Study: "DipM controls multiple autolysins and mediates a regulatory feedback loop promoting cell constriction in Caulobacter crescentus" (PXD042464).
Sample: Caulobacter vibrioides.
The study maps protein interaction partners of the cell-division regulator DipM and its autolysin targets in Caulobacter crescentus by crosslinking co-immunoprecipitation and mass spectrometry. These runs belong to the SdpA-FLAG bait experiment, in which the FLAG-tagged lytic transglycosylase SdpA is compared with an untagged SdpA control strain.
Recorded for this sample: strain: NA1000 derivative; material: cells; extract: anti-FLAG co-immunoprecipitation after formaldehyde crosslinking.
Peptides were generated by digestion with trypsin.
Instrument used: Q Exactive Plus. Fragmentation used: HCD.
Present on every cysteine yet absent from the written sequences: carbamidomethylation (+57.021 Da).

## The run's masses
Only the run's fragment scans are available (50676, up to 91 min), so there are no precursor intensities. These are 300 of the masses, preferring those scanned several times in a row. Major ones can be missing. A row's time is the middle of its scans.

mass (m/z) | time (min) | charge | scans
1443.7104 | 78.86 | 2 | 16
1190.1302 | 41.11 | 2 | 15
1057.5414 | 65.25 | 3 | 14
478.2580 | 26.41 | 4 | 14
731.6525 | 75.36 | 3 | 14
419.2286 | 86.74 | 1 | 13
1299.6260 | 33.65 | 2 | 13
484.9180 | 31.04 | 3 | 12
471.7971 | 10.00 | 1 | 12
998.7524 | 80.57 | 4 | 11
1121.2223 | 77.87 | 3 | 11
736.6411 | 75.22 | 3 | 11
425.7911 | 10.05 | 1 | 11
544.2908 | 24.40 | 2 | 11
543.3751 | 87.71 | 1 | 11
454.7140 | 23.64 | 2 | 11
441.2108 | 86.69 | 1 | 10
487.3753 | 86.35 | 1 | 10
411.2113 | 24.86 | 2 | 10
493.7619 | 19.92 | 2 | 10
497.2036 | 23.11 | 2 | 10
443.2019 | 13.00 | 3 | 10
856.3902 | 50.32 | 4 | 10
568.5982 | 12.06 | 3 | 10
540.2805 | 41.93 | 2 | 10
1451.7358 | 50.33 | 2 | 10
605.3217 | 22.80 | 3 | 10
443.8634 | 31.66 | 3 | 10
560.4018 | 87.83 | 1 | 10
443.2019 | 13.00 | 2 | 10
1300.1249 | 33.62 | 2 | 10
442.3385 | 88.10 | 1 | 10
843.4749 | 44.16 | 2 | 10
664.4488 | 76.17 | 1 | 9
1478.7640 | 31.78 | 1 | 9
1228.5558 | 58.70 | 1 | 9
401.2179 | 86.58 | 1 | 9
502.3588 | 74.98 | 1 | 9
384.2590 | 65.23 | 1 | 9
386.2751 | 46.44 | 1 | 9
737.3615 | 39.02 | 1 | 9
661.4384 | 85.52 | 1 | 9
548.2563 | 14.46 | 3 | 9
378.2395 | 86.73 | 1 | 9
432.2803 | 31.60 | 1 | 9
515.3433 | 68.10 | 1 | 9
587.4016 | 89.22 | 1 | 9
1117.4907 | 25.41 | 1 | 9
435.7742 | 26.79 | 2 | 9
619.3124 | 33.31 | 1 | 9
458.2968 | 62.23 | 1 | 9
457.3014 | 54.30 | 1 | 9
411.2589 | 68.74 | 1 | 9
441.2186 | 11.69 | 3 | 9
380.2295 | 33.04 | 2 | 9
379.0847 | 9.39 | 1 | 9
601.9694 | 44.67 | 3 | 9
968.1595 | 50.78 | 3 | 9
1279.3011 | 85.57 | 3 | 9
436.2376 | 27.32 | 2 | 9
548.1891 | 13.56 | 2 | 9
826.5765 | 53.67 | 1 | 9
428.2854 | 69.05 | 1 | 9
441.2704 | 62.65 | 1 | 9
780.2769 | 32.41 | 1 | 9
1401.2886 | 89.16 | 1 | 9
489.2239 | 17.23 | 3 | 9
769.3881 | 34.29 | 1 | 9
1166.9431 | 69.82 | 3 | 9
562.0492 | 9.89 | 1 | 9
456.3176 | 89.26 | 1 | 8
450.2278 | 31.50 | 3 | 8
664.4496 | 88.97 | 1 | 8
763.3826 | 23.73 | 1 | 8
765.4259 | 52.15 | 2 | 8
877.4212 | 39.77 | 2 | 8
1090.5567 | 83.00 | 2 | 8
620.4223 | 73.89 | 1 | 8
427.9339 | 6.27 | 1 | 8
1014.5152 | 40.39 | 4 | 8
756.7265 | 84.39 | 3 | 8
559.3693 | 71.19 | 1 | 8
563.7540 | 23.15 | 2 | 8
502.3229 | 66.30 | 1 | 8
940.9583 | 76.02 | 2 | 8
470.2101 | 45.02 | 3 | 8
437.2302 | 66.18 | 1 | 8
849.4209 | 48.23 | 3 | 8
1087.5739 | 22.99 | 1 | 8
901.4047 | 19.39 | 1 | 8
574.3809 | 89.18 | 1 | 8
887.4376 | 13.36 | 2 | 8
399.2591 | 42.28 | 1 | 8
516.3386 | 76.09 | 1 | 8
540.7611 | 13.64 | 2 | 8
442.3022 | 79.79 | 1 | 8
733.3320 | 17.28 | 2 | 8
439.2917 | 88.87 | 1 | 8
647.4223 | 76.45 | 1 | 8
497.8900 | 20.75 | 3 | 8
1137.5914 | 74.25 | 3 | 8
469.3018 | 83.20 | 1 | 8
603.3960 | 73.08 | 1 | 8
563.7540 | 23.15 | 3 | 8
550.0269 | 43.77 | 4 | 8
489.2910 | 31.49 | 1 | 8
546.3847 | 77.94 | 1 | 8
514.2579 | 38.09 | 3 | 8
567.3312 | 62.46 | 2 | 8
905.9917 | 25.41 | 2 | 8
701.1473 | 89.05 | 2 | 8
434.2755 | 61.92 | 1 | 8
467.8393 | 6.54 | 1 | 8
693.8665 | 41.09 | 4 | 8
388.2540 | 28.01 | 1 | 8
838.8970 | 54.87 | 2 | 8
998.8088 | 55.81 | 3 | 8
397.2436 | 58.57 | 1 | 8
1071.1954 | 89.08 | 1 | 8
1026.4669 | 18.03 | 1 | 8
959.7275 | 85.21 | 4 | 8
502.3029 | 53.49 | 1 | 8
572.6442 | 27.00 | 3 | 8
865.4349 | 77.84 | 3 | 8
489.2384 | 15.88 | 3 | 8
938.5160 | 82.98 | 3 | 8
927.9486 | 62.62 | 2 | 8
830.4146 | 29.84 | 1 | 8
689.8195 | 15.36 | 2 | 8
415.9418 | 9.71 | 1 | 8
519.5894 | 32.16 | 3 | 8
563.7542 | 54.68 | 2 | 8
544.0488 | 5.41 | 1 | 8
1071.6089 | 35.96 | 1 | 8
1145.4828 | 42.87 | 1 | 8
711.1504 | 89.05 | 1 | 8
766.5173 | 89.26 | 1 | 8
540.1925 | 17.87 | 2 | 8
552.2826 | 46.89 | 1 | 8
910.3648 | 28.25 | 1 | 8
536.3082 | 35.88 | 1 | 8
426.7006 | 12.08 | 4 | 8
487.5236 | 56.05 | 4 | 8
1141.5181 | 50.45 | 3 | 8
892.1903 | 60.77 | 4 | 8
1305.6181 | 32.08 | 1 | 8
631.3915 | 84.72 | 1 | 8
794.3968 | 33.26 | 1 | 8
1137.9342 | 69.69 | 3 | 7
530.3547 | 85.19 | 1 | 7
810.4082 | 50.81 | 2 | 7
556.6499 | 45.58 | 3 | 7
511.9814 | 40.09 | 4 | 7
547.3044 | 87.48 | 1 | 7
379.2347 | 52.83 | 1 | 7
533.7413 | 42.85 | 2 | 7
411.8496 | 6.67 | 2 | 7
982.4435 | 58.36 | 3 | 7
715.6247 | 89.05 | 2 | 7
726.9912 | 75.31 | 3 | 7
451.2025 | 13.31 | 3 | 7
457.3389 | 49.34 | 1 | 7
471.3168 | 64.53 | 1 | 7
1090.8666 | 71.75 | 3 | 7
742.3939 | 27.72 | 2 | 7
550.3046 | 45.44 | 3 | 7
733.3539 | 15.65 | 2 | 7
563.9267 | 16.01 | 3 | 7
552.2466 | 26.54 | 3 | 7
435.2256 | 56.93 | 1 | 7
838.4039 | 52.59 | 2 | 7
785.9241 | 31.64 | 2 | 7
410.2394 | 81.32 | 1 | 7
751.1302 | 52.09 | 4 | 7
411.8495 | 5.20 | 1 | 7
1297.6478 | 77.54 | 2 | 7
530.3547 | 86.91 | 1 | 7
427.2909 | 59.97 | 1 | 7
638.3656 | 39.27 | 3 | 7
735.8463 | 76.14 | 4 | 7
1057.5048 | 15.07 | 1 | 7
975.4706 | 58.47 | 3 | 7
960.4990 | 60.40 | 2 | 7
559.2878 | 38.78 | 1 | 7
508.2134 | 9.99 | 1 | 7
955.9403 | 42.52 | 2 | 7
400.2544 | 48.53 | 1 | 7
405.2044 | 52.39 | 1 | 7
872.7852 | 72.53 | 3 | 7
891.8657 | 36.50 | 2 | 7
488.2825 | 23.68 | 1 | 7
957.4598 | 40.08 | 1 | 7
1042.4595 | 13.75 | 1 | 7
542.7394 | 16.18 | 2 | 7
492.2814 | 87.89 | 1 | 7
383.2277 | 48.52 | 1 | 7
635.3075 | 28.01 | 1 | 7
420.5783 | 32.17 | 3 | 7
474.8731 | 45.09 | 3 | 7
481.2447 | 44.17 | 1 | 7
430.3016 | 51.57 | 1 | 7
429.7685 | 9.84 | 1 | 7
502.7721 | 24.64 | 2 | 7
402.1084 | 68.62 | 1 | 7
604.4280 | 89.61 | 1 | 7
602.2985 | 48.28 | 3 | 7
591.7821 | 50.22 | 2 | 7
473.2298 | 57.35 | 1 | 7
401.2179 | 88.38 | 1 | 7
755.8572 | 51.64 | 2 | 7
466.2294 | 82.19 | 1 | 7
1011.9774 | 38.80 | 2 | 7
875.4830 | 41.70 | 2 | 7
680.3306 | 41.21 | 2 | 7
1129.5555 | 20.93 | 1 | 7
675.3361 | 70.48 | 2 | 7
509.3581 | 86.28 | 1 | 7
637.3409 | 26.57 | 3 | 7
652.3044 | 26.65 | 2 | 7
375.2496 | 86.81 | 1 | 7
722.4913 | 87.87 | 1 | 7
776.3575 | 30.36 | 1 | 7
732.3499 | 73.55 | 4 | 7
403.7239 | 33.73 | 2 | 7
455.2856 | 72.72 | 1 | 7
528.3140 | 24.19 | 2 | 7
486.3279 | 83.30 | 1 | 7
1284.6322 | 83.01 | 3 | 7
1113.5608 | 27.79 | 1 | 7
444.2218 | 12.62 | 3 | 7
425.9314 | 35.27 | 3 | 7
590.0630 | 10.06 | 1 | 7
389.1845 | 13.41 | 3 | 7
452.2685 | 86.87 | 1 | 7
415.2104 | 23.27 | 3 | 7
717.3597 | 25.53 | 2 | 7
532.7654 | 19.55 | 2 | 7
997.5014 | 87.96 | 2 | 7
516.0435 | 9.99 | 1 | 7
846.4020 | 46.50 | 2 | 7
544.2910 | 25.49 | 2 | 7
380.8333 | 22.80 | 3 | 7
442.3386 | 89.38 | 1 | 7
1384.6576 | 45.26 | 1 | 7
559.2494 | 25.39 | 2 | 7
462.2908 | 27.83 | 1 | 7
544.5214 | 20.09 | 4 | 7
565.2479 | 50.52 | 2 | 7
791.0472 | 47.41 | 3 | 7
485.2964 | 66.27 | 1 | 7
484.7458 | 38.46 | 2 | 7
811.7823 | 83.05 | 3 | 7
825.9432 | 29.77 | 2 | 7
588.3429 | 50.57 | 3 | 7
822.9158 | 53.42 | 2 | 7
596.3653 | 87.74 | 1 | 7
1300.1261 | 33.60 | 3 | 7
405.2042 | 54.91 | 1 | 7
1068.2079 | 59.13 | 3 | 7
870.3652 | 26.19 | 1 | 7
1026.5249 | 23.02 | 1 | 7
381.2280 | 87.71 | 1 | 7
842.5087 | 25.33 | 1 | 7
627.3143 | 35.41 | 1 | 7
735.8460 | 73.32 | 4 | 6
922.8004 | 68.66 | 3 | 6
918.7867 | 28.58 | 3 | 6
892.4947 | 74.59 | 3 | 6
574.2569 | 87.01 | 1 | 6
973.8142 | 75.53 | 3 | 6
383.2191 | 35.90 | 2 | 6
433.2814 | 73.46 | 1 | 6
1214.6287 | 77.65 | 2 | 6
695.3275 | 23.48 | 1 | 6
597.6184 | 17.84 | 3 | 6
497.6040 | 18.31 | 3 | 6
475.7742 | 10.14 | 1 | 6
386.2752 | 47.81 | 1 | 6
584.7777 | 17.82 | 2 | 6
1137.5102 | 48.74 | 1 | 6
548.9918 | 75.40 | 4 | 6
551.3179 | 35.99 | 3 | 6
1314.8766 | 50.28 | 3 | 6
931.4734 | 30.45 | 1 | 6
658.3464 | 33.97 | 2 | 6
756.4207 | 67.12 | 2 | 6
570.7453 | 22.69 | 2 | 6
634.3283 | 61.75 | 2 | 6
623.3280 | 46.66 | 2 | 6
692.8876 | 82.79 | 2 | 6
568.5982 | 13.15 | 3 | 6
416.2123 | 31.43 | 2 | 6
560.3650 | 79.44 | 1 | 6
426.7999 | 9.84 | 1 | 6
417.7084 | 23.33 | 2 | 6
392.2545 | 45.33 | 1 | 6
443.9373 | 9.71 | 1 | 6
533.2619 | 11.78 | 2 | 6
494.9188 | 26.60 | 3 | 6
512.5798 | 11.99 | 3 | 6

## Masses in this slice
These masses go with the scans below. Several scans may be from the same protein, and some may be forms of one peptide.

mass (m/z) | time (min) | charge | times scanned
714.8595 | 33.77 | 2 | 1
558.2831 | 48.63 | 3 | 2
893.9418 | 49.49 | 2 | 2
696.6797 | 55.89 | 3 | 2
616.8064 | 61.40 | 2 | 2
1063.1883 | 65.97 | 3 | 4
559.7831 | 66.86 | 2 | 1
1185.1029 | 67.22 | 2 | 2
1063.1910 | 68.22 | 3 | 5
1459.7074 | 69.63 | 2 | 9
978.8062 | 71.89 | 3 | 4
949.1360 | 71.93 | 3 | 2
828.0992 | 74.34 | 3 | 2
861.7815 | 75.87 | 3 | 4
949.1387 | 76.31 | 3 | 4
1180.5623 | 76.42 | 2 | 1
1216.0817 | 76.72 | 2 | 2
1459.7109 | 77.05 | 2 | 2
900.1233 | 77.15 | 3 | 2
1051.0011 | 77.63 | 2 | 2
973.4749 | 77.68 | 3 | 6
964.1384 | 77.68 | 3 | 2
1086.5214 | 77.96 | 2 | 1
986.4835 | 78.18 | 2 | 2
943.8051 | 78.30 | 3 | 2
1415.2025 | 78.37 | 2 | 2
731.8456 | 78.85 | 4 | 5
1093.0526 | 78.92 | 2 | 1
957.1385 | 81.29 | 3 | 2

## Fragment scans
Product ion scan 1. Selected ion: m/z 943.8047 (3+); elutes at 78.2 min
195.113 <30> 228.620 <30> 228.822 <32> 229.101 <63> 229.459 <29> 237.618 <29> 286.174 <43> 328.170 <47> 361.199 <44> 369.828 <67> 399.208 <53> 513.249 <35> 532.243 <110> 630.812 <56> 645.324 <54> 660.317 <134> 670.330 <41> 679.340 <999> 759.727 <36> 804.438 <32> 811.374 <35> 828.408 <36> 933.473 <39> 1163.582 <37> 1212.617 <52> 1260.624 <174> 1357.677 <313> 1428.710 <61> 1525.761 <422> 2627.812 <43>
Peptide: MDTLALPMVANFPAPPTEEASTAIWR
Confidence: fairly confident, 90%
Peak identities:
mz,ion
679.340,y12 2+
1525.761,y14
1357.677,y12
1260.624,y11
660.317,PMVANF internal
532.243,b5
229.101,PM internal
1428.710,y13
630.812,y11 2+
645.324,b6
399.208,PMVA internal
328.170,PMV internal
361.199,y2
286.174,TLA internal
670.330,y12-H2O 2+
933.473,y8
1163.582,y10
828.408,y15-NH3 2+
513.249,PMVAN internal
804.438,y7
195.113,PP internal

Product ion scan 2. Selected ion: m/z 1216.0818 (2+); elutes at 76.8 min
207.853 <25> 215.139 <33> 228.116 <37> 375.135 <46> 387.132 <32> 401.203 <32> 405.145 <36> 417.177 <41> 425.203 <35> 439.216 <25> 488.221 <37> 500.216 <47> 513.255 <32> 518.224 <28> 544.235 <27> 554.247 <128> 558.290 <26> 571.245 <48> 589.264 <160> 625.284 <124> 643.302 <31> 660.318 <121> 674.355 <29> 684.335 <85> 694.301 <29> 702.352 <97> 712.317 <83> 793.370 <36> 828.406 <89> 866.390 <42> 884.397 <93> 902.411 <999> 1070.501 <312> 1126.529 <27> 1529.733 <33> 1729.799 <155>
Peptide: GMDTLALPMVANFPAPPTEEASTA
Confidence: fairly confident, 90%
Peak identities:
mz,ion
902.411,y9
1070.501,y11
589.264,b6
1729.799,y17
554.247,PPTEE internal
625.284,PPTEEA internal
660.318,PMVANF internal
702.352,b7
884.397,y9-H2O
684.335,b7-H2O
571.245,b6-H2O
500.216,b5-H2O
405.145,b4
425.203,PPTE internal
215.139,TL internal
1529.733,b15
387.132,b4-H2O
401.203,DTLA internal
674.355,a7
518.224,b5

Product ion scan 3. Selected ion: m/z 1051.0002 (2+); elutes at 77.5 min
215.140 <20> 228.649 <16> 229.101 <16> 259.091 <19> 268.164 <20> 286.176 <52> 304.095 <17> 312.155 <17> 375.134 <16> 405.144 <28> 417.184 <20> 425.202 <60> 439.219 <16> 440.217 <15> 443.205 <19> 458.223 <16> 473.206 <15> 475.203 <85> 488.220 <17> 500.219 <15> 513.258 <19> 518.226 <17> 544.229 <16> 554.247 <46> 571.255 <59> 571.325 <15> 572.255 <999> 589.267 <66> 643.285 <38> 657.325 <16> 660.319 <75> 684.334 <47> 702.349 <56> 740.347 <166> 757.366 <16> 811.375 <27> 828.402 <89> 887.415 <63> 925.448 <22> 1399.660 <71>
Relative to scan 2, this peptide measures about 330.16 Da lighter. The peaks in common include scan 2's b4, b5, b6 and b7. Moved by the same mass: that scan's y9 to 572.255 (y5 here), y11 to 740.347 (y7 here), y17 to 1399.660 (y13 here).
Peptide: GMDTLALPMVANFPAPPTEE
Confidence: confident, 99%
Peak identities:
mz,ion
572.255,y5
740.347,y7
475.203,y4
660.319,PMVANF internal
1399.660,y13
589.267,b6
887.415,y8
425.202,PPTE internal
571.255,b6-H2O
702.349,b7
286.176,TLA internal
684.334,b7-H2O
554.247,y5-H2O
405.144,b4
215.140,TL internal
268.164,TLA-H2O internal
259.091,y2-H2O
518.226,b5
304.095,b3
229.101,PM internal
500.219,b5-H2O

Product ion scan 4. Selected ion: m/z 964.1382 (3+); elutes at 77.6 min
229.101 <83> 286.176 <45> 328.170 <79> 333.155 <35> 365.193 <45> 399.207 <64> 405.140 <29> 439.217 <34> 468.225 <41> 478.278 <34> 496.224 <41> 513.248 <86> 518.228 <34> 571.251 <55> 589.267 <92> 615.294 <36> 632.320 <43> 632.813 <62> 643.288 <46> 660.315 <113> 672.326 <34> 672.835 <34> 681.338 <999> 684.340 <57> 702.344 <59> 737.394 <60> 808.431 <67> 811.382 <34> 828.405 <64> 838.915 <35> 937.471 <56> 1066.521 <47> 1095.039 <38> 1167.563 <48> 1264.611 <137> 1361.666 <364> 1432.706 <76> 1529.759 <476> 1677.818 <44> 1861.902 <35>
Compared with scan 2, the neutral mass is about 459.24 Da heavier. Shared peaks include scan 2's b4, b5, b6, b7 and b15.
Peptide: GMDTLALPMVANFPAPPTEEASTAIW[Trp->Kynurenin]R
Confidence: fairly confident, 90%
Peak identities:
mz,ion
681.338,y12 2+
1529.759,b15
1361.666,b13
1264.611,y11
660.315,PMVANF internal
589.267,b6
513.248,PMVAN internal
229.101,PM internal
328.170,PMV internal
1432.706,y13
808.431,y7
399.207,PMVA internal
632.813,y11 2+
737.394,y6
702.344,b7
684.340,b7-H2O
937.471,y8
571.251,b6-H2O
1167.563,y10
1066.521,y9
365.193,y2
286.176,TLA internal
1095.039,y20 2+
1861.902,y17
333.155,ANF internal
838.915,y15 2+
478.278,y3
672.835,y12-NH3 2+
672.326,y12-H2O 2+
518.228,b5
405.140,b4

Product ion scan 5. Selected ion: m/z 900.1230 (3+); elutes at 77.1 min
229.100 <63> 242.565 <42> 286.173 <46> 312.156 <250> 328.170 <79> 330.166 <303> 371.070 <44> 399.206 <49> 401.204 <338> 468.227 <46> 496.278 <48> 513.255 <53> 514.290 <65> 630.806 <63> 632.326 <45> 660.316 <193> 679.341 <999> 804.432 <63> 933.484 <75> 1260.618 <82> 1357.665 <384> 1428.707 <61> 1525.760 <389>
Relative to scan 1, this peptide measures about 131.05 Da lighter. The peaks in common include scan 1's y7, y8, y11, y11 2+, y12, y12 2+, y13 and y14. Shifted by that mass: scan 1's b5 to 401.204 (b4 here), b6 to 514.290 (b5 here).
Peptide: DTLALPMVANFPAPPTEEASTAIWR
Confidence: fairly confident, 90%
Peak identities:
mz,ion
679.341,y12 2+
1525.760,y14
1357.665,y12
401.204,b4
330.166,b3
312.156,b3-H2O
660.316,PMVANF internal
1260.618,y11
328.170,PMV internal
933.484,y8
514.290,b5
804.432,y7
630.806,y11 2+
229.100,PM internal
1428.707,y13
399.206,PMVA internal
496.278,b5-H2O
286.173,TLA internal

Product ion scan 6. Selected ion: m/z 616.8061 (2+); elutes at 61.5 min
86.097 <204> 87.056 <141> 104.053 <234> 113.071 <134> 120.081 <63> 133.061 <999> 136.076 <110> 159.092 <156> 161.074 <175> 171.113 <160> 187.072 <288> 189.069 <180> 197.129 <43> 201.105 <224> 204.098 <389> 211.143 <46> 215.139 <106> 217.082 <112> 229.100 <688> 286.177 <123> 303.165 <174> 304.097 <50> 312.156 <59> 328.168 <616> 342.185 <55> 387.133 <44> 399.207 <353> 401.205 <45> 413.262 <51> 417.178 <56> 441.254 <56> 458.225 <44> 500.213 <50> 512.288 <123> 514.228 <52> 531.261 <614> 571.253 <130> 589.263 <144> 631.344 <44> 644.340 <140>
Relative to scan 3, the neutral mass is about 868.39 Da lighter. The peaks in common include that scan's b3 and b6. Moved by the same mass: that scan's y13 to 531.261 (y5 here).
Peptide: GMDTLALPMVAN
Confidence: confident, 99%
Peak identities:
mz,ion
133.061,y1
229.100,PM internal
328.168,PMV internal
531.261,y5
204.098,y2
399.207,PMVA internal
187.072,y2-NH3
104.053,immonium M
201.105,PM-CO internal
86.097,immonium L/I
189.069,b2
161.074,a2
303.165,y3
171.113,VA internal
589.263,b6
87.056,immonium N
644.340,y6
571.253,b6-H2O
286.177,TLA internal
217.082,DT internal
215.139,TL internal
441.254,LPMV internal
417.178,y4-NH3
342.185,LPM internal
514.228,y5-NH3
304.097,b3
500.213,b5-H2O
211.143,LP internal
401.205,DTLA internal
387.133,b4-H2O
197.129,TL-H2O internal

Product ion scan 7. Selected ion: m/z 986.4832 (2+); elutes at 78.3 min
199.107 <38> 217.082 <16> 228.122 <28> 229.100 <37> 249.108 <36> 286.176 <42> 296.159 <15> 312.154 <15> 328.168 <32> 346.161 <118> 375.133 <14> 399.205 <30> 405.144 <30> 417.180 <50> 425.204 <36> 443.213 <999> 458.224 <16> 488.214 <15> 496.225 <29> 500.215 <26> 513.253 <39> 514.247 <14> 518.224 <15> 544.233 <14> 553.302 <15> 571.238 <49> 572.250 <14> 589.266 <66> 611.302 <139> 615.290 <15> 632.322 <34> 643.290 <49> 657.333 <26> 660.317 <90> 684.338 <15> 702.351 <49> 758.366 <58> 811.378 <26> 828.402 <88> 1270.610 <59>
Relative to scan 3, the neutral mass is about 129.03 Da lighter. Recurring here: that scan's b4, b5, b6 and b7. Moved by the same mass: scan 3's y4 to 346.161 (y3 here), y5 to 443.213 (y4 here), y7 to 611.302 (y6 here), y8 to 758.366 (y7 here), y13 to 1270.610 (y12 here).
Peptide: GMDTLALPMVANFPAPPTE
Confidence: confident, 99%
Peak identities:
mz,ion
443.213,y4
611.302,y6
346.161,y3
660.317,PMVANF internal
589.266,b6
1270.610,y12
758.366,y7
702.351,b7
286.176,TLA internal
199.107,PT internal
229.100,PM internal
425.204,y4-H2O
249.108,y2
328.168,PMV internal
405.144,b4
399.205,PMVA internal
500.215,b5-H2O
217.082,DT internal
296.159,PPT internal
684.338,b7-H2O
518.224,b5
514.247,y5

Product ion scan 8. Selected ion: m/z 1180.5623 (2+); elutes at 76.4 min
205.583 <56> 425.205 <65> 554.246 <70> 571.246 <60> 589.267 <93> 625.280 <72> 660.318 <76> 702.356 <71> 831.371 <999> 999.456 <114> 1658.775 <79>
Compared with scan 2, this peptide measures about 71.04 Da lighter. The peaks in common include scan 2's b6 and b7. Shifted by that mass: scan 2's y9 to 831.371 (y8 here), y11 to 999.456 (y10 here), y17 to 1658.775 (y16 here).
Peptide: GMDTLALPMVANFPAPPTEEAST
Confidence: tentative, 60%
Peak identities:
mz,ion
831.371,y8
999.456,y10
589.267,b6
1658.775,y16
660.318,PMVANF internal
625.280,PPTEEA internal
702.356,b7
554.246,PPTEE internal
425.205,PPTE internal
571.246,b6-H2O

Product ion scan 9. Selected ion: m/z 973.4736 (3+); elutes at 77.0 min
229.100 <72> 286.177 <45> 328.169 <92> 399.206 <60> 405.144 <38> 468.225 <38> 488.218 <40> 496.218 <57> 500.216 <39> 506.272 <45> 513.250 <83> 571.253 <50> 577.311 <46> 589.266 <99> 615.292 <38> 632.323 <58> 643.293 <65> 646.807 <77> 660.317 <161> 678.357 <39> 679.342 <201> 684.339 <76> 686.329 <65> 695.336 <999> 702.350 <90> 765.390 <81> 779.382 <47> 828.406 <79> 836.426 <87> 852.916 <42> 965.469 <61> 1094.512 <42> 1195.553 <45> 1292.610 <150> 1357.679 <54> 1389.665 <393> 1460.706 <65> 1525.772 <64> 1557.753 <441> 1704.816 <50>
Compared with scan 4, this peptide measures about 28.01 Da heavier. Shared peaks include that scan's b4, b6 and b7. Shifted by that mass: that scan's y3 to 506.272, y6 to 765.390, y7 to 836.426, y8 to 965.469, y9 to 1094.512.
Peptide: GMDTLALPMVANFPAPPTEEASTAIW[Dioxidation]R
Confidence: fairly confident, 85%
Peak identities:
mz,ion
695.336,y12 2+
1557.753,y14
1389.665,y12
660.317,PMVANF internal
1292.610,y11
589.266,b6
328.169,PMV internal
702.350,b7
836.426,y7
513.250,PMVAN internal
765.390,y6
646.807,y11 2+
684.339,b7-H2O
229.100,PM internal
686.329,y12-H2O 2+
1460.706,y13
965.469,y8
399.206,PMVA internal
1704.816,y15
571.253,b6-H2O
779.382,y14 2+
577.311,y4
286.177,TLA internal
506.272,y3
1195.553,y10
1094.512,y9
852.916,y15 2+
678.357,y5
500.216,b5-H2O
405.144,b4

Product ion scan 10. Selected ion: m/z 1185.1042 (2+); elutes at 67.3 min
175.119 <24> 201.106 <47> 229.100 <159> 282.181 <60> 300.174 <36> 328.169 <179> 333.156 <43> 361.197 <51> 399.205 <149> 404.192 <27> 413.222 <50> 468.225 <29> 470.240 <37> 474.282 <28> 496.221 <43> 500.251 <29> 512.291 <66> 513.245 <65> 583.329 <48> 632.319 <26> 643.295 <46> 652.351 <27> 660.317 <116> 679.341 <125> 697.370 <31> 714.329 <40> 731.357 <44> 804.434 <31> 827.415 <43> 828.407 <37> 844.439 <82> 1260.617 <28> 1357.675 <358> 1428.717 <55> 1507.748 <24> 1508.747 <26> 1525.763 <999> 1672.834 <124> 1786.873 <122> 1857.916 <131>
Against scan 5, this peptide measures about 329.15 Da lighter. Recurring here: that scan's y7, y11, y12, y12 2+, y13 and y14.
Peptide: ALPMVANFPAPPTEEASTAIWR
Confidence: confident, 99%
Peak identities:
mz,ion
1525.763,y14
1357.675,y12
328.169,PMV internal
229.100,PM internal
399.205,PMVA internal
1857.916,y17
679.341,y12 2+
1672.834,y15
1786.873,y16
660.317,PMVANF internal
844.439,b8
512.291,b5
282.181,b3
1428.717,y13
361.197,y2
413.222,b4
583.329,b6
201.106,PM-CO internal
333.156,ANF internal
827.415,b8-NH3
828.407,y15-NH3 2+
804.434,y7
697.370,b7
1260.617,y11
474.282,y3
1508.747,y14-NH3
175.119,y1
1507.748,y14-H2O

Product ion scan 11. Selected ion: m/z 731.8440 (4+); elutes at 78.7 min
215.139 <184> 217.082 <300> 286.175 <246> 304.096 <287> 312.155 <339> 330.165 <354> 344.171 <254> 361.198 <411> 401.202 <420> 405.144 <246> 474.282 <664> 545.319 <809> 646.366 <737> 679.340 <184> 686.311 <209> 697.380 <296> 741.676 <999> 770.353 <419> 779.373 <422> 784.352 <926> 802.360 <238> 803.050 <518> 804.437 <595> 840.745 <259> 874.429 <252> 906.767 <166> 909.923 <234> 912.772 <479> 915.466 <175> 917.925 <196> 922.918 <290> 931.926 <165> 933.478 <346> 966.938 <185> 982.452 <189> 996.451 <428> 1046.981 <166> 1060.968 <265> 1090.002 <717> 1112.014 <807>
Peptide: GMDTLALPMVANFPAPPTEEASTAIWR with a calcium ion in place of two protons (+37.947 Da); the site is not settled
Confidence: tentative, 40%
Peak identities:
mz,ion
545.319,y4
1112.014,y20 2+
646.366,y5
474.282,y3
804.437,y7
401.202,DTLA internal
361.198,y2
330.165,DTL internal
933.478,y8
312.155,DTL-H2O internal
304.096,b3
344.171,y2-NH3
405.144,b4
286.175,TLA internal
915.466,y8-H2O

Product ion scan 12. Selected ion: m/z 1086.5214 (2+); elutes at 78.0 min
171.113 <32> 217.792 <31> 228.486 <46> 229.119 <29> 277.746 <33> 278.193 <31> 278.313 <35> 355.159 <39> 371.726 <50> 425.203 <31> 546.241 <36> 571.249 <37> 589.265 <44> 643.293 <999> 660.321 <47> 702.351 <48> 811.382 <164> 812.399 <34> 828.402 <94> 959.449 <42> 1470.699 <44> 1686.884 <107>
Compared with scan 3, the neutral mass is about 71.04 Da heavier. Recurring here: that scan's b6 and b7. Moved by the same mass: that scan's y4 to 546.241 (y5 here), y5 to 643.293 (y6 here), y7 to 811.382 (y8 here), y13 to 1470.699 (y14 here).
Peptide: GMDTLALPMVANFPAPPTEEA
Confidence: fairly confident, 90%
Peak identities:
mz,ion
643.293,y6
811.382,y8
702.351,b7
660.321,PMVANF internal
589.265,b6
1470.699,y14
571.249,b6-H2O
546.241,y5
171.113,VA internal
425.203,PPTE internal

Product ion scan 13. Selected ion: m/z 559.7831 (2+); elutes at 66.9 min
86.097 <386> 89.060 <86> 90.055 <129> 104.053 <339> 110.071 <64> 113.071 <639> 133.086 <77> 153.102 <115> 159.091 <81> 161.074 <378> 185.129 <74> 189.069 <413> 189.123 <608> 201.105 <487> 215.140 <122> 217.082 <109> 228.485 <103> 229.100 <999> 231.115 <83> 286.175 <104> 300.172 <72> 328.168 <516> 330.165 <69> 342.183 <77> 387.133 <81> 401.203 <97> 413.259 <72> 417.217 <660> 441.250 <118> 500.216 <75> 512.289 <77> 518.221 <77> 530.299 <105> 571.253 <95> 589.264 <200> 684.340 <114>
Compared with scan 6, this peptide measures about 114.05 Da lighter. Shared peaks include scan 6's b2 and b6. Moved by the same mass: scan 6's y2 to 90.055 (y1 here), y3 to 189.123 (y2 here), y5 to 417.217 (y4 here), y6 to 530.299 (y5 here).
Peptide: GMDTLALPMVA
Confidence: confident, 99%
Peak identities:
mz,ion
229.100,PM internal
417.217,y4
189.123,y2
328.168,PMV internal
201.105,PM-CO internal
189.069,b2
86.097,immonium L/I
161.074,a2
104.053,immonium M
589.264,b6
90.055,y1
215.140,TL internal
441.250,LPMV internal
684.340,b7-H2O
217.082,DT internal
530.299,y5
286.175,TLA internal
401.203,DTLA internal
571.253,b6-H2O
231.115,MV internal
387.133,b4-H2O
518.221,b5
342.183,LPM internal
500.216,b5-H2O
185.129,LA internal
330.165,DTL internal

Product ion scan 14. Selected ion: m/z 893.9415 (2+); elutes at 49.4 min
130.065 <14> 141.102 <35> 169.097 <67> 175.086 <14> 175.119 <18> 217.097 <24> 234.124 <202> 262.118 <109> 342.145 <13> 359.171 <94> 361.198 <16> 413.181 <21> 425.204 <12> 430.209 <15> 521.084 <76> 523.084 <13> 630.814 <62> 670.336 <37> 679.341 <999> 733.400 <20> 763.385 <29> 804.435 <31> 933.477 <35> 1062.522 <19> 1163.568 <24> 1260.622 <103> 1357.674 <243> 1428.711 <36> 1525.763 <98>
Against scan 10, the neutral mass is about 582.33 Da lighter. Shared peaks include scan 10's y1, y2, y7, y11, y12, y12 2+, y13 and y14. Shifted by that mass: that scan's b8 to 262.118 (b2 here).
Peptide: NFPAPPTEEASTAIWR
Confidence: confident, 99%
Peak identities:
mz,ion
679.341,y12 2+
1357.674,y12
234.124,a2
262.118,b2
1260.622,y11
1525.763,y14
359.171,b3
169.097,PA internal
630.814,y11 2+
670.336,y12-H2O 2+
1428.711,y13
141.102,PA-CO internal
933.477,y8
804.435,y7
763.385,y14 2+
1163.568,y10
413.181,b4-NH3
733.400,y6
1062.522,y9
175.119,y1
361.198,y2
430.209,b4
342.145,b3-NH3
425.204,PPTE internal

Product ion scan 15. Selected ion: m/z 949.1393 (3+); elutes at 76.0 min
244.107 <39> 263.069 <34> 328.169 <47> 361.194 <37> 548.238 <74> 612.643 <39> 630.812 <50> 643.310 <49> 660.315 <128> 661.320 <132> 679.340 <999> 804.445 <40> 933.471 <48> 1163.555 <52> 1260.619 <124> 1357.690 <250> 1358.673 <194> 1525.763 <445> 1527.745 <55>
Against scan 1, this peptide measures about 16.00 Da heavier. Recurring here: that scan's y2, y8, y11, y11 2+, y12 2+ and y14. Moved by the same mass: that scan's b5 to 548.238, b6 to 661.320.
Peptide: M[Oxidation]DTLALPMVANFPAPPTEEASTAIWR
Confidence: fairly confident, 90%
Peak identities:
mz,ion
679.340,y12 2+
1525.763,y14
661.320,b6
660.315,PMVANF internal
1260.619,y11
548.238,b5
1163.555,y10
630.812,y11 2+
643.310,b6-H2O
933.471,y8
328.169,PMV internal
361.194,y2
263.069,b2

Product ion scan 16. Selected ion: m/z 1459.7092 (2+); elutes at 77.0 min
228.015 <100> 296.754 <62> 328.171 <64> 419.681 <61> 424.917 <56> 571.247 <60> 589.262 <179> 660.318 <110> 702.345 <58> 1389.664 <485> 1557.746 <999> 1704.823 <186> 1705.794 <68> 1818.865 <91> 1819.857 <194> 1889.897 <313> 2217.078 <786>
Peptide: GMDTLALPMVANFPAPPTEEASTAIW[Dioxidation]R
Confidence: doubtful, 30%
Peak identities:
mz,ion
1557.746,y14
2217.078,y20
1389.664,y12
1889.897,y17
1819.857,y16 isotope
1704.823,y15
589.262,b6
660.318,PMVANF internal
1818.865,y16
328.171,PMV internal
571.247,b6-H2O
702.345,b7

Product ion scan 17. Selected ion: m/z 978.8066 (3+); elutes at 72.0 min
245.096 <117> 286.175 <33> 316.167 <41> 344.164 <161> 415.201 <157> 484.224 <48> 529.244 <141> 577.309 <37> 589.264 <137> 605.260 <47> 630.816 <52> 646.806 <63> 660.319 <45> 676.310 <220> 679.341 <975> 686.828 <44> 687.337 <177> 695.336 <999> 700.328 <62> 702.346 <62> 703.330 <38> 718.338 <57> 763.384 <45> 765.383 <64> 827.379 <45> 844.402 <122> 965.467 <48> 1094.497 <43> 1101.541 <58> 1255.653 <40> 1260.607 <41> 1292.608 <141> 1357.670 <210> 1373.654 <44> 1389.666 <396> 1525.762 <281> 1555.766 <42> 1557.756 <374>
Peptide: GMDTLALPM[Oxidation]VANFPAPPTEEASTAIW[Dioxidation]R
Confidence: doubtful, 20%
Competing matches: GM[Oxidation]DTLALPMVANFPAPPTEEASTAIW[Dioxidation]R, doubtful, 20%
Peak identities (top candidate):
mz,ion
695.336,y12 2+
1389.666,y12
1557.756,y14
676.310,PM[Oxidation]VANF internal
344.164,PM[Oxidation]V internal
415.201,PM[Oxidation]VA internal
529.244,PM[Oxidation]VAN internal
1292.608,y11
589.264,b6
844.402,y15-NH3 2+
245.096,PM[Oxidation] internal
765.383,y6
646.806,y11 2+
702.346,b7
965.467,y8
686.828,y12-NH3 2+
1373.654,y25 2+
1094.497,y9
316.167,FPA internal
577.309,y4
286.175,TLA internal

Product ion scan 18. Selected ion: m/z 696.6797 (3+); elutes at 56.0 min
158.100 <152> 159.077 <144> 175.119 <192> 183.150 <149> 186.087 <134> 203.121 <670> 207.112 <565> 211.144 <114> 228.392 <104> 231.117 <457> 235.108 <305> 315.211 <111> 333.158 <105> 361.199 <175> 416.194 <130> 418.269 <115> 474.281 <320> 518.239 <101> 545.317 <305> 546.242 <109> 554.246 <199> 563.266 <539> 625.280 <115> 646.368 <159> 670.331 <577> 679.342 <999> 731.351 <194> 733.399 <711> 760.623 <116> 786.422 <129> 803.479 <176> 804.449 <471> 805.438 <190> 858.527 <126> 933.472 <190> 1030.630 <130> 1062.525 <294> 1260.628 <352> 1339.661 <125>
Compared with scan 10, the neutral mass is about 281.18 Da lighter. The peaks in common include scan 10's y1, y2, y3, y7, y11 and y12 2+. Moved by the same mass: that scan's b5 to 231.117 (b2 here), b7 to 416.194 (b4 here), b8 to 563.266 (b5 here).
Peptide: MVANFPAPPTEEASTAIWR
Confidence: confident, 99%
Peak identities:
mz,ion
679.342,y12 2+
733.399,y6
203.121,a2
670.331,y12-H2O 2+
563.266,b5
804.449,y7
231.117,b2
1260.628,y11
474.281,y3
545.317,y4
1062.525,y9
554.246,PPTEE internal
731.351,b7
175.119,y1
933.472,y8
361.199,y2
646.368,y5
159.077,AS internal
186.087,AN internal
416.194,b4
786.422,y7-H2O
1339.661,y12-H2O
625.280,PPTEEA internal
546.242,b5-NH3
333.158,ANF internal

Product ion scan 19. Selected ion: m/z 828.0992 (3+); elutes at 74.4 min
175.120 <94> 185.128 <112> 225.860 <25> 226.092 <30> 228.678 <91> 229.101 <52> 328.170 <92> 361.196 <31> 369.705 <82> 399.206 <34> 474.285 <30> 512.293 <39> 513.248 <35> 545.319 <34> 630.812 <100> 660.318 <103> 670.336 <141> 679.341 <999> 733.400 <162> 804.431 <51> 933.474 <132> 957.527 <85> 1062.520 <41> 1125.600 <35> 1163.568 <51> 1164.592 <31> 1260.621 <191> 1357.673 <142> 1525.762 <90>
Relative to scan 10, the neutral mass is about 113.08 Da heavier. Shared peaks include scan 10's y1, y2, y3, y7, y11, y12, y12 2+ and y14. Shifted by that mass: that scan's b8 to 957.527 (b9 here).
Peptide: LALPMVANFPAPPTEEASTAIWR
Confidence: confident, 99%
Peak identities:
mz,ion
679.341,y12 2+
1260.621,y11
733.400,y6
1357.673,y12
670.336,y12-H2O 2+
933.474,y8
185.128,b2
660.318,PMVANF internal
630.812,y11 2+
175.120,y1
328.170,PMV internal
1525.762,y14
957.527,b9
229.101,PM internal
804.431,y7
1163.568,y10
1062.520,y9
1125.600,b11
513.248,PMVAN internal
399.206,PMVA internal
545.319,y4
361.196,y2
474.285,y3

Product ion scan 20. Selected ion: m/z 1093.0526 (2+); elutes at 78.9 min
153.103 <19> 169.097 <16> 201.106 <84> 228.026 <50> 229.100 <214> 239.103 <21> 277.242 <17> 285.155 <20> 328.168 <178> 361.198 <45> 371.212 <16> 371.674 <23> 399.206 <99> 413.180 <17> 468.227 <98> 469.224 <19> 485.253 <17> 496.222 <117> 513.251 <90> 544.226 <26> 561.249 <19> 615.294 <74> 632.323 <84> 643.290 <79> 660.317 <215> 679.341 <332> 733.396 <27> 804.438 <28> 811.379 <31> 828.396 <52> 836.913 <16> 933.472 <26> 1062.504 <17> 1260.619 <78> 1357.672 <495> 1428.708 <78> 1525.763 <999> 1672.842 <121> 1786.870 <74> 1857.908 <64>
Relative to scan 18, the neutral mass is about 97.07 Da heavier. Recurring here: that scan's y2, y6, y7, y8, y11 and y12 2+.
Peptide: PMVANFPAPPTEEASTAIWR
Confidence: fairly confident, 90%
Peak identities:
mz,ion
1525.763,y14
1357.672,y12
679.341,y12 2+
660.317,b6
229.100,b2
328.168,b3
1672.842,y15
496.222,b5-NH3
399.206,b4
513.251,b5
201.106,a2
632.323,a6
643.290,b6-NH3
1260.619,y11
1428.708,y13
1786.870,y16
1857.908,y17
828.396,b8
361.198,y2
811.379,b8-NH3
804.438,y7
733.396,y6
933.472,y8
285.155,VAN internal
485.253,a5
836.913,y15 2+
371.212,a4
169.097,PA internal

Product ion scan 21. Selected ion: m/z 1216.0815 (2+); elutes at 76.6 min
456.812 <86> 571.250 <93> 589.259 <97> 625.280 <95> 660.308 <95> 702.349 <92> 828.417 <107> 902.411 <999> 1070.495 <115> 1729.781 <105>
The same precursor as scan 2 and at about the same time. Recurring here: that scan's b6, b7, y9, y11 and y17.
Peptide: GMDTLALPMVANFPAPPTEEASTA
Confidence: tentative, 60%
Peak identities:
mz,ion
902.411,y9
1070.495,y11
1729.781,y17
589.259,b6
625.280,PPTEEA internal
571.250,b6-H2O
702.349,b7

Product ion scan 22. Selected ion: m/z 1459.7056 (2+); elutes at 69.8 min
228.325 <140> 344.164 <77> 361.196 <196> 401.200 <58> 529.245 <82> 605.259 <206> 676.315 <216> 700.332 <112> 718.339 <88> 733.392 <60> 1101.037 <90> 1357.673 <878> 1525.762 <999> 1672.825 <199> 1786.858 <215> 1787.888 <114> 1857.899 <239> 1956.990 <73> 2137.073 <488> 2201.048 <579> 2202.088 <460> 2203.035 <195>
Compared with scan 1, the neutral mass is about 89.00 Da heavier. The peaks in common include that scan's y2, y12 and y14.
Peptide: GM[Oxidation]DTLALPM[Oxidation]VANFPAPPTEEASTAIWR
Confidence: fairly confident, 90%
Peak identities:
mz,ion
1525.762,y14
1357.673,y12
2201.048,y20
2137.073,y20-CH4SO
1857.899,y17
1786.858,y16
605.259,b6
1672.825,y15
361.196,y2
700.332,b7-H2O
1101.037,y20 2+
718.339,b7
529.245,PM[Oxidation]VAN internal
344.164,y2-NH3
1956.990,y18
733.392,y6
401.200,DTLA internal

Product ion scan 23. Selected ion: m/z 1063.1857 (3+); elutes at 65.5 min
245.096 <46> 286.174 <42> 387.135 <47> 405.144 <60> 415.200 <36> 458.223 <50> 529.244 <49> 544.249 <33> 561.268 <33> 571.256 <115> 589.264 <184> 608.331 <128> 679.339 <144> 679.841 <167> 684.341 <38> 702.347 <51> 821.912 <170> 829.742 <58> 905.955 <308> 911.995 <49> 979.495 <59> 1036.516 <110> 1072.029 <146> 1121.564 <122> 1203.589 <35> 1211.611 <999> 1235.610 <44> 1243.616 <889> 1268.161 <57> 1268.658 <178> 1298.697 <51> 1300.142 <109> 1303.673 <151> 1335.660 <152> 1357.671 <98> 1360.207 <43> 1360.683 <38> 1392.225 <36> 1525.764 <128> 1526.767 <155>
Against scan 2, this peptide measures about 756.39 Da heavier. Shared peaks include scan 2's b4, b6 and b7.
Peptide: GMDTLALPM[Oxidation]VANFPAPPTEEASTAIWRER
Confidence: fairly confident, 90%
Peak identities:
mz,ion
1211.611,y22-CH4SO 2+
1243.616,y22 2+
905.955,y16 2+
589.264,b6
821.912,y14 2+
1335.660,y24 2+
1303.673,y24-CH4SO 2+
1072.029,y19 2+
1121.564,y20 2+
571.256,b6-H2O
1036.516,y18 2+
1300.142,y23 2+
405.144,b4
979.495,y17 2+
702.347,b7
529.244,PM[Oxidation]VAN internal
387.135,b4-H2O
245.096,PM[Oxidation] internal
1360.207,y25-CH4SO 2+
286.174,TLA internal
684.341,b7-H2O
415.200,PM[Oxidation]VA internal
1392.225,y25 2+
561.268,a6

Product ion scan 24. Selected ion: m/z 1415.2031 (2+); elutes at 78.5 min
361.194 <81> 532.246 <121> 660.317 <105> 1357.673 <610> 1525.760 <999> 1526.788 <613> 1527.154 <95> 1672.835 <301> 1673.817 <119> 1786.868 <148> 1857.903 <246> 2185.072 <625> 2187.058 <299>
The same neutral mass as scan 1, at another charge and at about the same time. Shared peaks include that scan's b5, y2, y12 and y14.
Peptide: MDTLALPMVANFPAPPTEEASTAIWR
Confidence: fairly confident, 90%
Peak identities:
mz,ion
1525.760,y14
2185.072,y20
1357.673,y12
1672.835,y15
1857.903,y17
1786.868,y16
532.246,b5
660.317,PMVANF internal
361.194,y2

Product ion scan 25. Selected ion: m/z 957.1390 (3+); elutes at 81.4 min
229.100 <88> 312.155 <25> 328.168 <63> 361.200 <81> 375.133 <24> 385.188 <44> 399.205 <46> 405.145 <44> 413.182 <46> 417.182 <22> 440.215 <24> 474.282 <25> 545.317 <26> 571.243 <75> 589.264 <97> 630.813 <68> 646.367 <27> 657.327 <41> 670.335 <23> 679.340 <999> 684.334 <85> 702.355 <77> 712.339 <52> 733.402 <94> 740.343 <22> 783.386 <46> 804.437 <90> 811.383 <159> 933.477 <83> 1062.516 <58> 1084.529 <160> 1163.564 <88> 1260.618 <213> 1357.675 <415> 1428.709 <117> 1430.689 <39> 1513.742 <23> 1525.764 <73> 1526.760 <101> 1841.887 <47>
Compared with scan 4, this peptide measures about 21.00 Da lighter. Shared peaks include scan 4's b4, b6 and b7. Shifted by that mass, divided by the ion's charge: scan 4's y20 2+ to 1084.529.
Peptide: GMDTLALPMVAN[Ammonia-loss]FPAPPTEEASTAIWR
Confidence: leaning, 65%
Peak identities:
mz,ion
679.340,y12 2+
1357.675,y12
1260.618,y11
1084.529,y20 2+
1428.709,y13
1526.760,y14 isotope
589.264,b6
733.402,y6
804.437,y7
1163.564,y10
229.100,PM internal
684.334,b7-H2O
933.477,y8
361.200,y2
702.355,b7
1525.764,y14
630.813,y11 2+
328.168,PMV internal
1062.516,y9
399.205,PMVA internal
413.182,AN[Ammonia-loss]FP internal
405.145,b4
646.367,y5
545.317,y4
474.282,y3
670.335,y12-H2O 2+

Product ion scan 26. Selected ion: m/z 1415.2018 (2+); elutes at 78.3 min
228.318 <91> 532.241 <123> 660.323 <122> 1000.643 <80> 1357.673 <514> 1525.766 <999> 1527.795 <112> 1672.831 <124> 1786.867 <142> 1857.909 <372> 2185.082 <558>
The same precursor as scan 24 and at about the same time. The peaks in common include that scan's b5, y12, y14, y15, y16, y17 and y20.
Peptide: MDTLALPMVANFPAPPTEEASTAIWR
Confidence: fairly confident, 90%
Peak identities:
mz,ion
1525.766,y14
2185.082,y20
1357.673,y12
1857.909,y17
1786.867,y16
1672.831,y15
532.241,b5

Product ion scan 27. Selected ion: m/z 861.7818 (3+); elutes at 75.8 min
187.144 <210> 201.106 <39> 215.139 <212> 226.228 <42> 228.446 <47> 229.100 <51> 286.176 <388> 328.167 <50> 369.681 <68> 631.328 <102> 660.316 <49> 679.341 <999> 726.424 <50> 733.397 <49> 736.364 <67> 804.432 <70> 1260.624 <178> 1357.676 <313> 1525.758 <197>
Against scan 19, the neutral mass is about 101.05 Da heavier. Shared peaks include scan 19's y6, y7, y11, y12, y12 2+ and y14. Moved by the same mass: that scan's b2 to 286.176 (b3 here).
Peptide: TLALPMVANFPAPPTEEASTAIWR
Confidence: fairly confident, 90%
Peak identities:
mz,ion
679.341,y12 2+
286.176,b3
1357.676,y12
215.139,b2
187.144,a2
1525.758,y14
1260.624,y11
804.432,y7
229.100,PM internal
726.424,b7
328.167,PMV internal
660.316,PMVANF internal
733.397,y6
201.106,PM-CO internal

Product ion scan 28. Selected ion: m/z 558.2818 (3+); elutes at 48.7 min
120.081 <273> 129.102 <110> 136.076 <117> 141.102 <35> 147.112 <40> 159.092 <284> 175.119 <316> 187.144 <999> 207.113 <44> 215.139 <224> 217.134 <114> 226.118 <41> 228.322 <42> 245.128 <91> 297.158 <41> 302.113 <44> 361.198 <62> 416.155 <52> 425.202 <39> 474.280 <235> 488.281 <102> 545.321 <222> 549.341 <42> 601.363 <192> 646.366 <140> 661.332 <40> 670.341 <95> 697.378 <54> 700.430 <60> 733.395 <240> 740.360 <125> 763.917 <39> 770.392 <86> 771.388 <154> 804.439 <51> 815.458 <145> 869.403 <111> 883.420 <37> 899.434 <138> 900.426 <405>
Relative to scan 14, this peptide measures about 114.04 Da lighter. Recurring here: that scan's y1, y2, y6 and y7. Moved by the same mass: scan 14's b3 to 245.128 (b2 here).
Peptide: FPAPPTEEASTAIWR
Confidence: confident, 99%
Peak identities:
mz,ion
175.119,y1
159.092,immonium W
120.081,immonium F
733.395,y6
474.280,y3
545.321,y4
646.366,y5
740.360,b7
217.134,a2
869.403,b8
670.341,y12-H2O 2+
245.128,b2
361.198,y2
804.439,y7
425.202,PPTE internal

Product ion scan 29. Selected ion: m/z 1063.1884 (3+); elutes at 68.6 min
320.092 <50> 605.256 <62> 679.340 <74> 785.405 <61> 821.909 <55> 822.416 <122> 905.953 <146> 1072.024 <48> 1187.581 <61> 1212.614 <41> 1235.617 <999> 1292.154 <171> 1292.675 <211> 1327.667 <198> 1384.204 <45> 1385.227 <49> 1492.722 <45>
The same precursor as scan 23, but 3 min later. A modification may sit on another residue here, which would move the fragments between the two sites. Recurring here: scan 23's y14 2+, y16 2+ and y19 2+.
Peptide: GM[Oxidation]DTLALPMVANFPAPPTEEASTAIWRER
Confidence: fairly confident, 90%
Peak identities:
mz,ion
1235.617,y22 2+
1327.667,y24 2+
1292.154,y23 2+
905.953,y16 2+
605.256,b6
821.909,y14 2+
320.092,b3
1072.024,y19 2+
1384.204,y25 2+

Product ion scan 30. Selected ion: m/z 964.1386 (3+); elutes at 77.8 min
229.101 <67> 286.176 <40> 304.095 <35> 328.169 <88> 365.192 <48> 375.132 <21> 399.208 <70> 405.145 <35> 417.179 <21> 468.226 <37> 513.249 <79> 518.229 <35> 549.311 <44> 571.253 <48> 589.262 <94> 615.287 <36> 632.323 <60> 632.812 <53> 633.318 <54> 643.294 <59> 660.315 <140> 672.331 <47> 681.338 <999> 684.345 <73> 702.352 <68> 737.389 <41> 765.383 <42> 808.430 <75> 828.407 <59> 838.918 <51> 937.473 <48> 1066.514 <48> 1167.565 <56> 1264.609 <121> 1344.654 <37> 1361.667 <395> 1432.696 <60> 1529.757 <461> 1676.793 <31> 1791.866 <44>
Same precursor as scan 4 and at about the same time. Shared peaks include scan 4's y8, y9, y10, y11, y11 2+, y12 2+, y13 and y15 2+.
Peptide: GMDTLALPMVANFPAPPTEEASTAIW[Trp->Kynurenin]R
Confidence: fairly confident, 85%
Peak identities:
mz,ion
681.338,y12 2+
1529.757,b15
1361.667,b13
660.315,PMVANF internal
1264.609,y11
589.262,b6
328.169,PMV internal
513.249,PMVAN internal
808.430,y7
684.345,b7-H2O
399.208,PMVA internal
702.352,b7
229.101,PM internal
1432.696,y13
1167.565,y10
633.318,y11 2+ isotope
632.812,y11 2+
838.918,y15 2+
1066.514,y9
365.192,y2
571.253,b6-H2O
937.473,y8
672.331,y12-H2O 2+
549.311,y4
765.383,y14 2+
737.389,y6
286.176,TLA internal
1344.654,b13-NH3
518.229,b5
405.145,b4
304.095,b3

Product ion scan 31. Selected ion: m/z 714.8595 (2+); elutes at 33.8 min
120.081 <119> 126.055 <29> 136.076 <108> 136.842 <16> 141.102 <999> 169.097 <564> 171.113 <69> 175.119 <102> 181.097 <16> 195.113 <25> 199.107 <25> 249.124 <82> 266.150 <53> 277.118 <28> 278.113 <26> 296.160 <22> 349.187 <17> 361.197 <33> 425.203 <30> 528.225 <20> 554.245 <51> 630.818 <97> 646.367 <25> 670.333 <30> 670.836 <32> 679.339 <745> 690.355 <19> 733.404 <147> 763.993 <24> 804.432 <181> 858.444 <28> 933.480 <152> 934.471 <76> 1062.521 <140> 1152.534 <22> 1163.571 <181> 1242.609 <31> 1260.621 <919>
Relative to scan 28, this peptide measures about 244.12 Da lighter. The peaks in common include scan 28's y1, y2, y5, y6 and y7.
Peptide: APPTEEASTAIWR
Confidence: confident, 99%
Peak identities:
mz,ion
141.102,a2
1260.621,y11
679.339,y12 2+
169.097,b2
804.432,y7
1163.571,y10
933.480,y8
733.404,y6
1062.521,y9
175.119,y1
630.818,y11 2+
171.113,PT-CO internal
266.150,b3
554.245,PPTEE internal
361.197,y2
670.836,y12-H2O 2+ isotope
1242.609,y11-H2O
425.203,PPTE internal
670.333,y12-H2O 2+
646.367,y5
195.113,PP internal
199.107,PT internal
296.160,PPT internal
349.187,b4-H2O
181.097,PT-H2O internal

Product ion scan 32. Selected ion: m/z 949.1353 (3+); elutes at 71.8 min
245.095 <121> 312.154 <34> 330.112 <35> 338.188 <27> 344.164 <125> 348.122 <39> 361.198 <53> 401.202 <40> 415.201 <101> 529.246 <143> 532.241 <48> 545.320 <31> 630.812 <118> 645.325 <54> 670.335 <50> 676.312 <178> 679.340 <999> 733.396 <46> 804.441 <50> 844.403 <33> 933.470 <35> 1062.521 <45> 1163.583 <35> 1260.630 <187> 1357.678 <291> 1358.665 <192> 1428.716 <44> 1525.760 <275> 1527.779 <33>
Same precursor as scan 15, but 4 min earlier. A modification may sit on another residue here, which would move the fragments between the two sites. The peaks in common include scan 15's y2, y8, y11, y11 2+, y12 2+ and y14.
Peptide: MDTLALPM[Oxidation]VANFPAPPTEEASTAIWR
Confidence: fairly confident, 90%
Competing matches: MDTLALP[Oxidation]MVANFPAPPTEEASTAIWR, doubtful, 5%
Peak identities (top candidate):
mz,ion
679.340,y12 2+
1357.678,y12
1525.760,y14
1260.630,y11
676.312,PM[Oxidation]VANF internal
529.246,PM[Oxidation]VAN internal
344.164,PM[Oxidation]V internal
245.095,PM[Oxidation] internal
630.812,y11 2+
415.201,PM[Oxidation]VA internal
645.325,b6
361.198,y2
804.441,y7
670.335,y12-H2O 2+
532.241,b5
733.396,y6
1062.521,y9
1428.716,y13
401.202,DTLA internal
348.122,b3
330.112,b3-H2O
1163.583,y10
933.470,y8
545.320,y4

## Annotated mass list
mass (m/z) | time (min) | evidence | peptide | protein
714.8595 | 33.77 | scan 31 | APPTEEASTAIWR | sdpA
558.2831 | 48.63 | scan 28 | FPAPPTEEASTAIWR | sdpA
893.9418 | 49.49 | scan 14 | NFPAPPTEEASTAIWR | sdpA
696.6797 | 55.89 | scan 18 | MVANFPAPPTEEASTAIWR | sdpA
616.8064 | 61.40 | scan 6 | GMDTLALPMVAN | sdpA
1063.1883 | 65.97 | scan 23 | GMDTLALPM[Oxidation]VANFPAPPTEEASTAIWRER | sdpA
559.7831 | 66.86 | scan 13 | GMDTLALPMVA | sdpA
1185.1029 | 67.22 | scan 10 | ALPMVANFPAPPTEEASTAIWR | sdpA
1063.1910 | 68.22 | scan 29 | GM[Oxidation]DTLALPMVANFPAPPTEEASTAIWRER | sdpA
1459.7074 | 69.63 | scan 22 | GM[Oxidation]DTLALPM[Oxidation]VANFPAPPTEEASTAIWR | sdpA
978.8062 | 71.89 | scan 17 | GMDTLALPM[Oxidation]VANFPAPPTEEASTAIW[Dioxidation]R (only a guess) | sdpA, if the peptide is right
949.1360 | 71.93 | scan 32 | MDTLALPM[Oxidation]VANFPAPPTEEASTAIWR (site uncertain) | sdpA
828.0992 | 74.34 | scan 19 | LALPMVANFPAPPTEEASTAIWR | sdpA
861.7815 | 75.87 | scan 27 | TLALPMVANFPAPPTEEASTAIWR | sdpA
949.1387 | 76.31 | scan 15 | M[Oxidation]DTLALPMVANFPAPPTEEASTAIWR | sdpA
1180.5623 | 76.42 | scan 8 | GMDTLALPMVANFPAPPTEEAST (uncertain) | sdpA, if the peptide is right
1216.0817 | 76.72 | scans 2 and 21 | GMDTLALPMVANFPAPPTEEASTA | sdpA
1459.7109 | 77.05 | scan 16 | GMDTLALPMVANFPAPPTEEASTAIW[Dioxidation]R (only a guess) | sdpA, if the peptide is right
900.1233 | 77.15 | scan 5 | DTLALPMVANFPAPPTEEASTAIWR | sdpA
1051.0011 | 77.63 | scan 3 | GMDTLALPMVANFPAPPTEE | sdpA
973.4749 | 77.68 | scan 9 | GMDTLALPMVANFPAPPTEEASTAIW[Dioxidation]R | sdpA
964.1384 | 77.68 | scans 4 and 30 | GMDTLALPMVANFPAPPTEEASTAIW[Trp->Kynurenin]R | sdpA
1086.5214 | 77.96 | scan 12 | GMDTLALPMVANFPAPPTEEA | sdpA
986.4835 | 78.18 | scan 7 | GMDTLALPMVANFPAPPTE | sdpA
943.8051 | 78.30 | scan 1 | MDTLALPMVANFPAPPTEEASTAIWR | sdpA
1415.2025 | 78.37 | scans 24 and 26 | MDTLALPMVANFPAPPTEEASTAIWR | sdpA
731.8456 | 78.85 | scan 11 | GMDTLALPMVANFPAPPTEEASTAIWR with a calcium ion in place of two protons (+37.947 Da); the site is not settled (only a guess) | sdpA, if the peptide is right
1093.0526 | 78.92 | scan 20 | PMVANFPAPPTEEASTAIWR | sdpA
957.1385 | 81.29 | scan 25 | GMDTLALPMVAN[Ammonia-loss]FPAPPTEEASTAIWR (uncertain) | sdpA, if the peptide is right

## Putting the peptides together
- Scans 1, 2, 3, 4, 5, 6, 7, 9, 10, 12, 13, 14, 15, 18, 19, 20, 22, 23, 24, 26, 27, 28, 29, 30, 31 and 32: 18 peptides of Soluble lytic murein transglycosylase SdpA (sdpA, A0A0H3C7P1). These scans cover residues 279-307 of its 699 residues. Scans 8, 11, 16, 17, 21 and 25 may belong here too.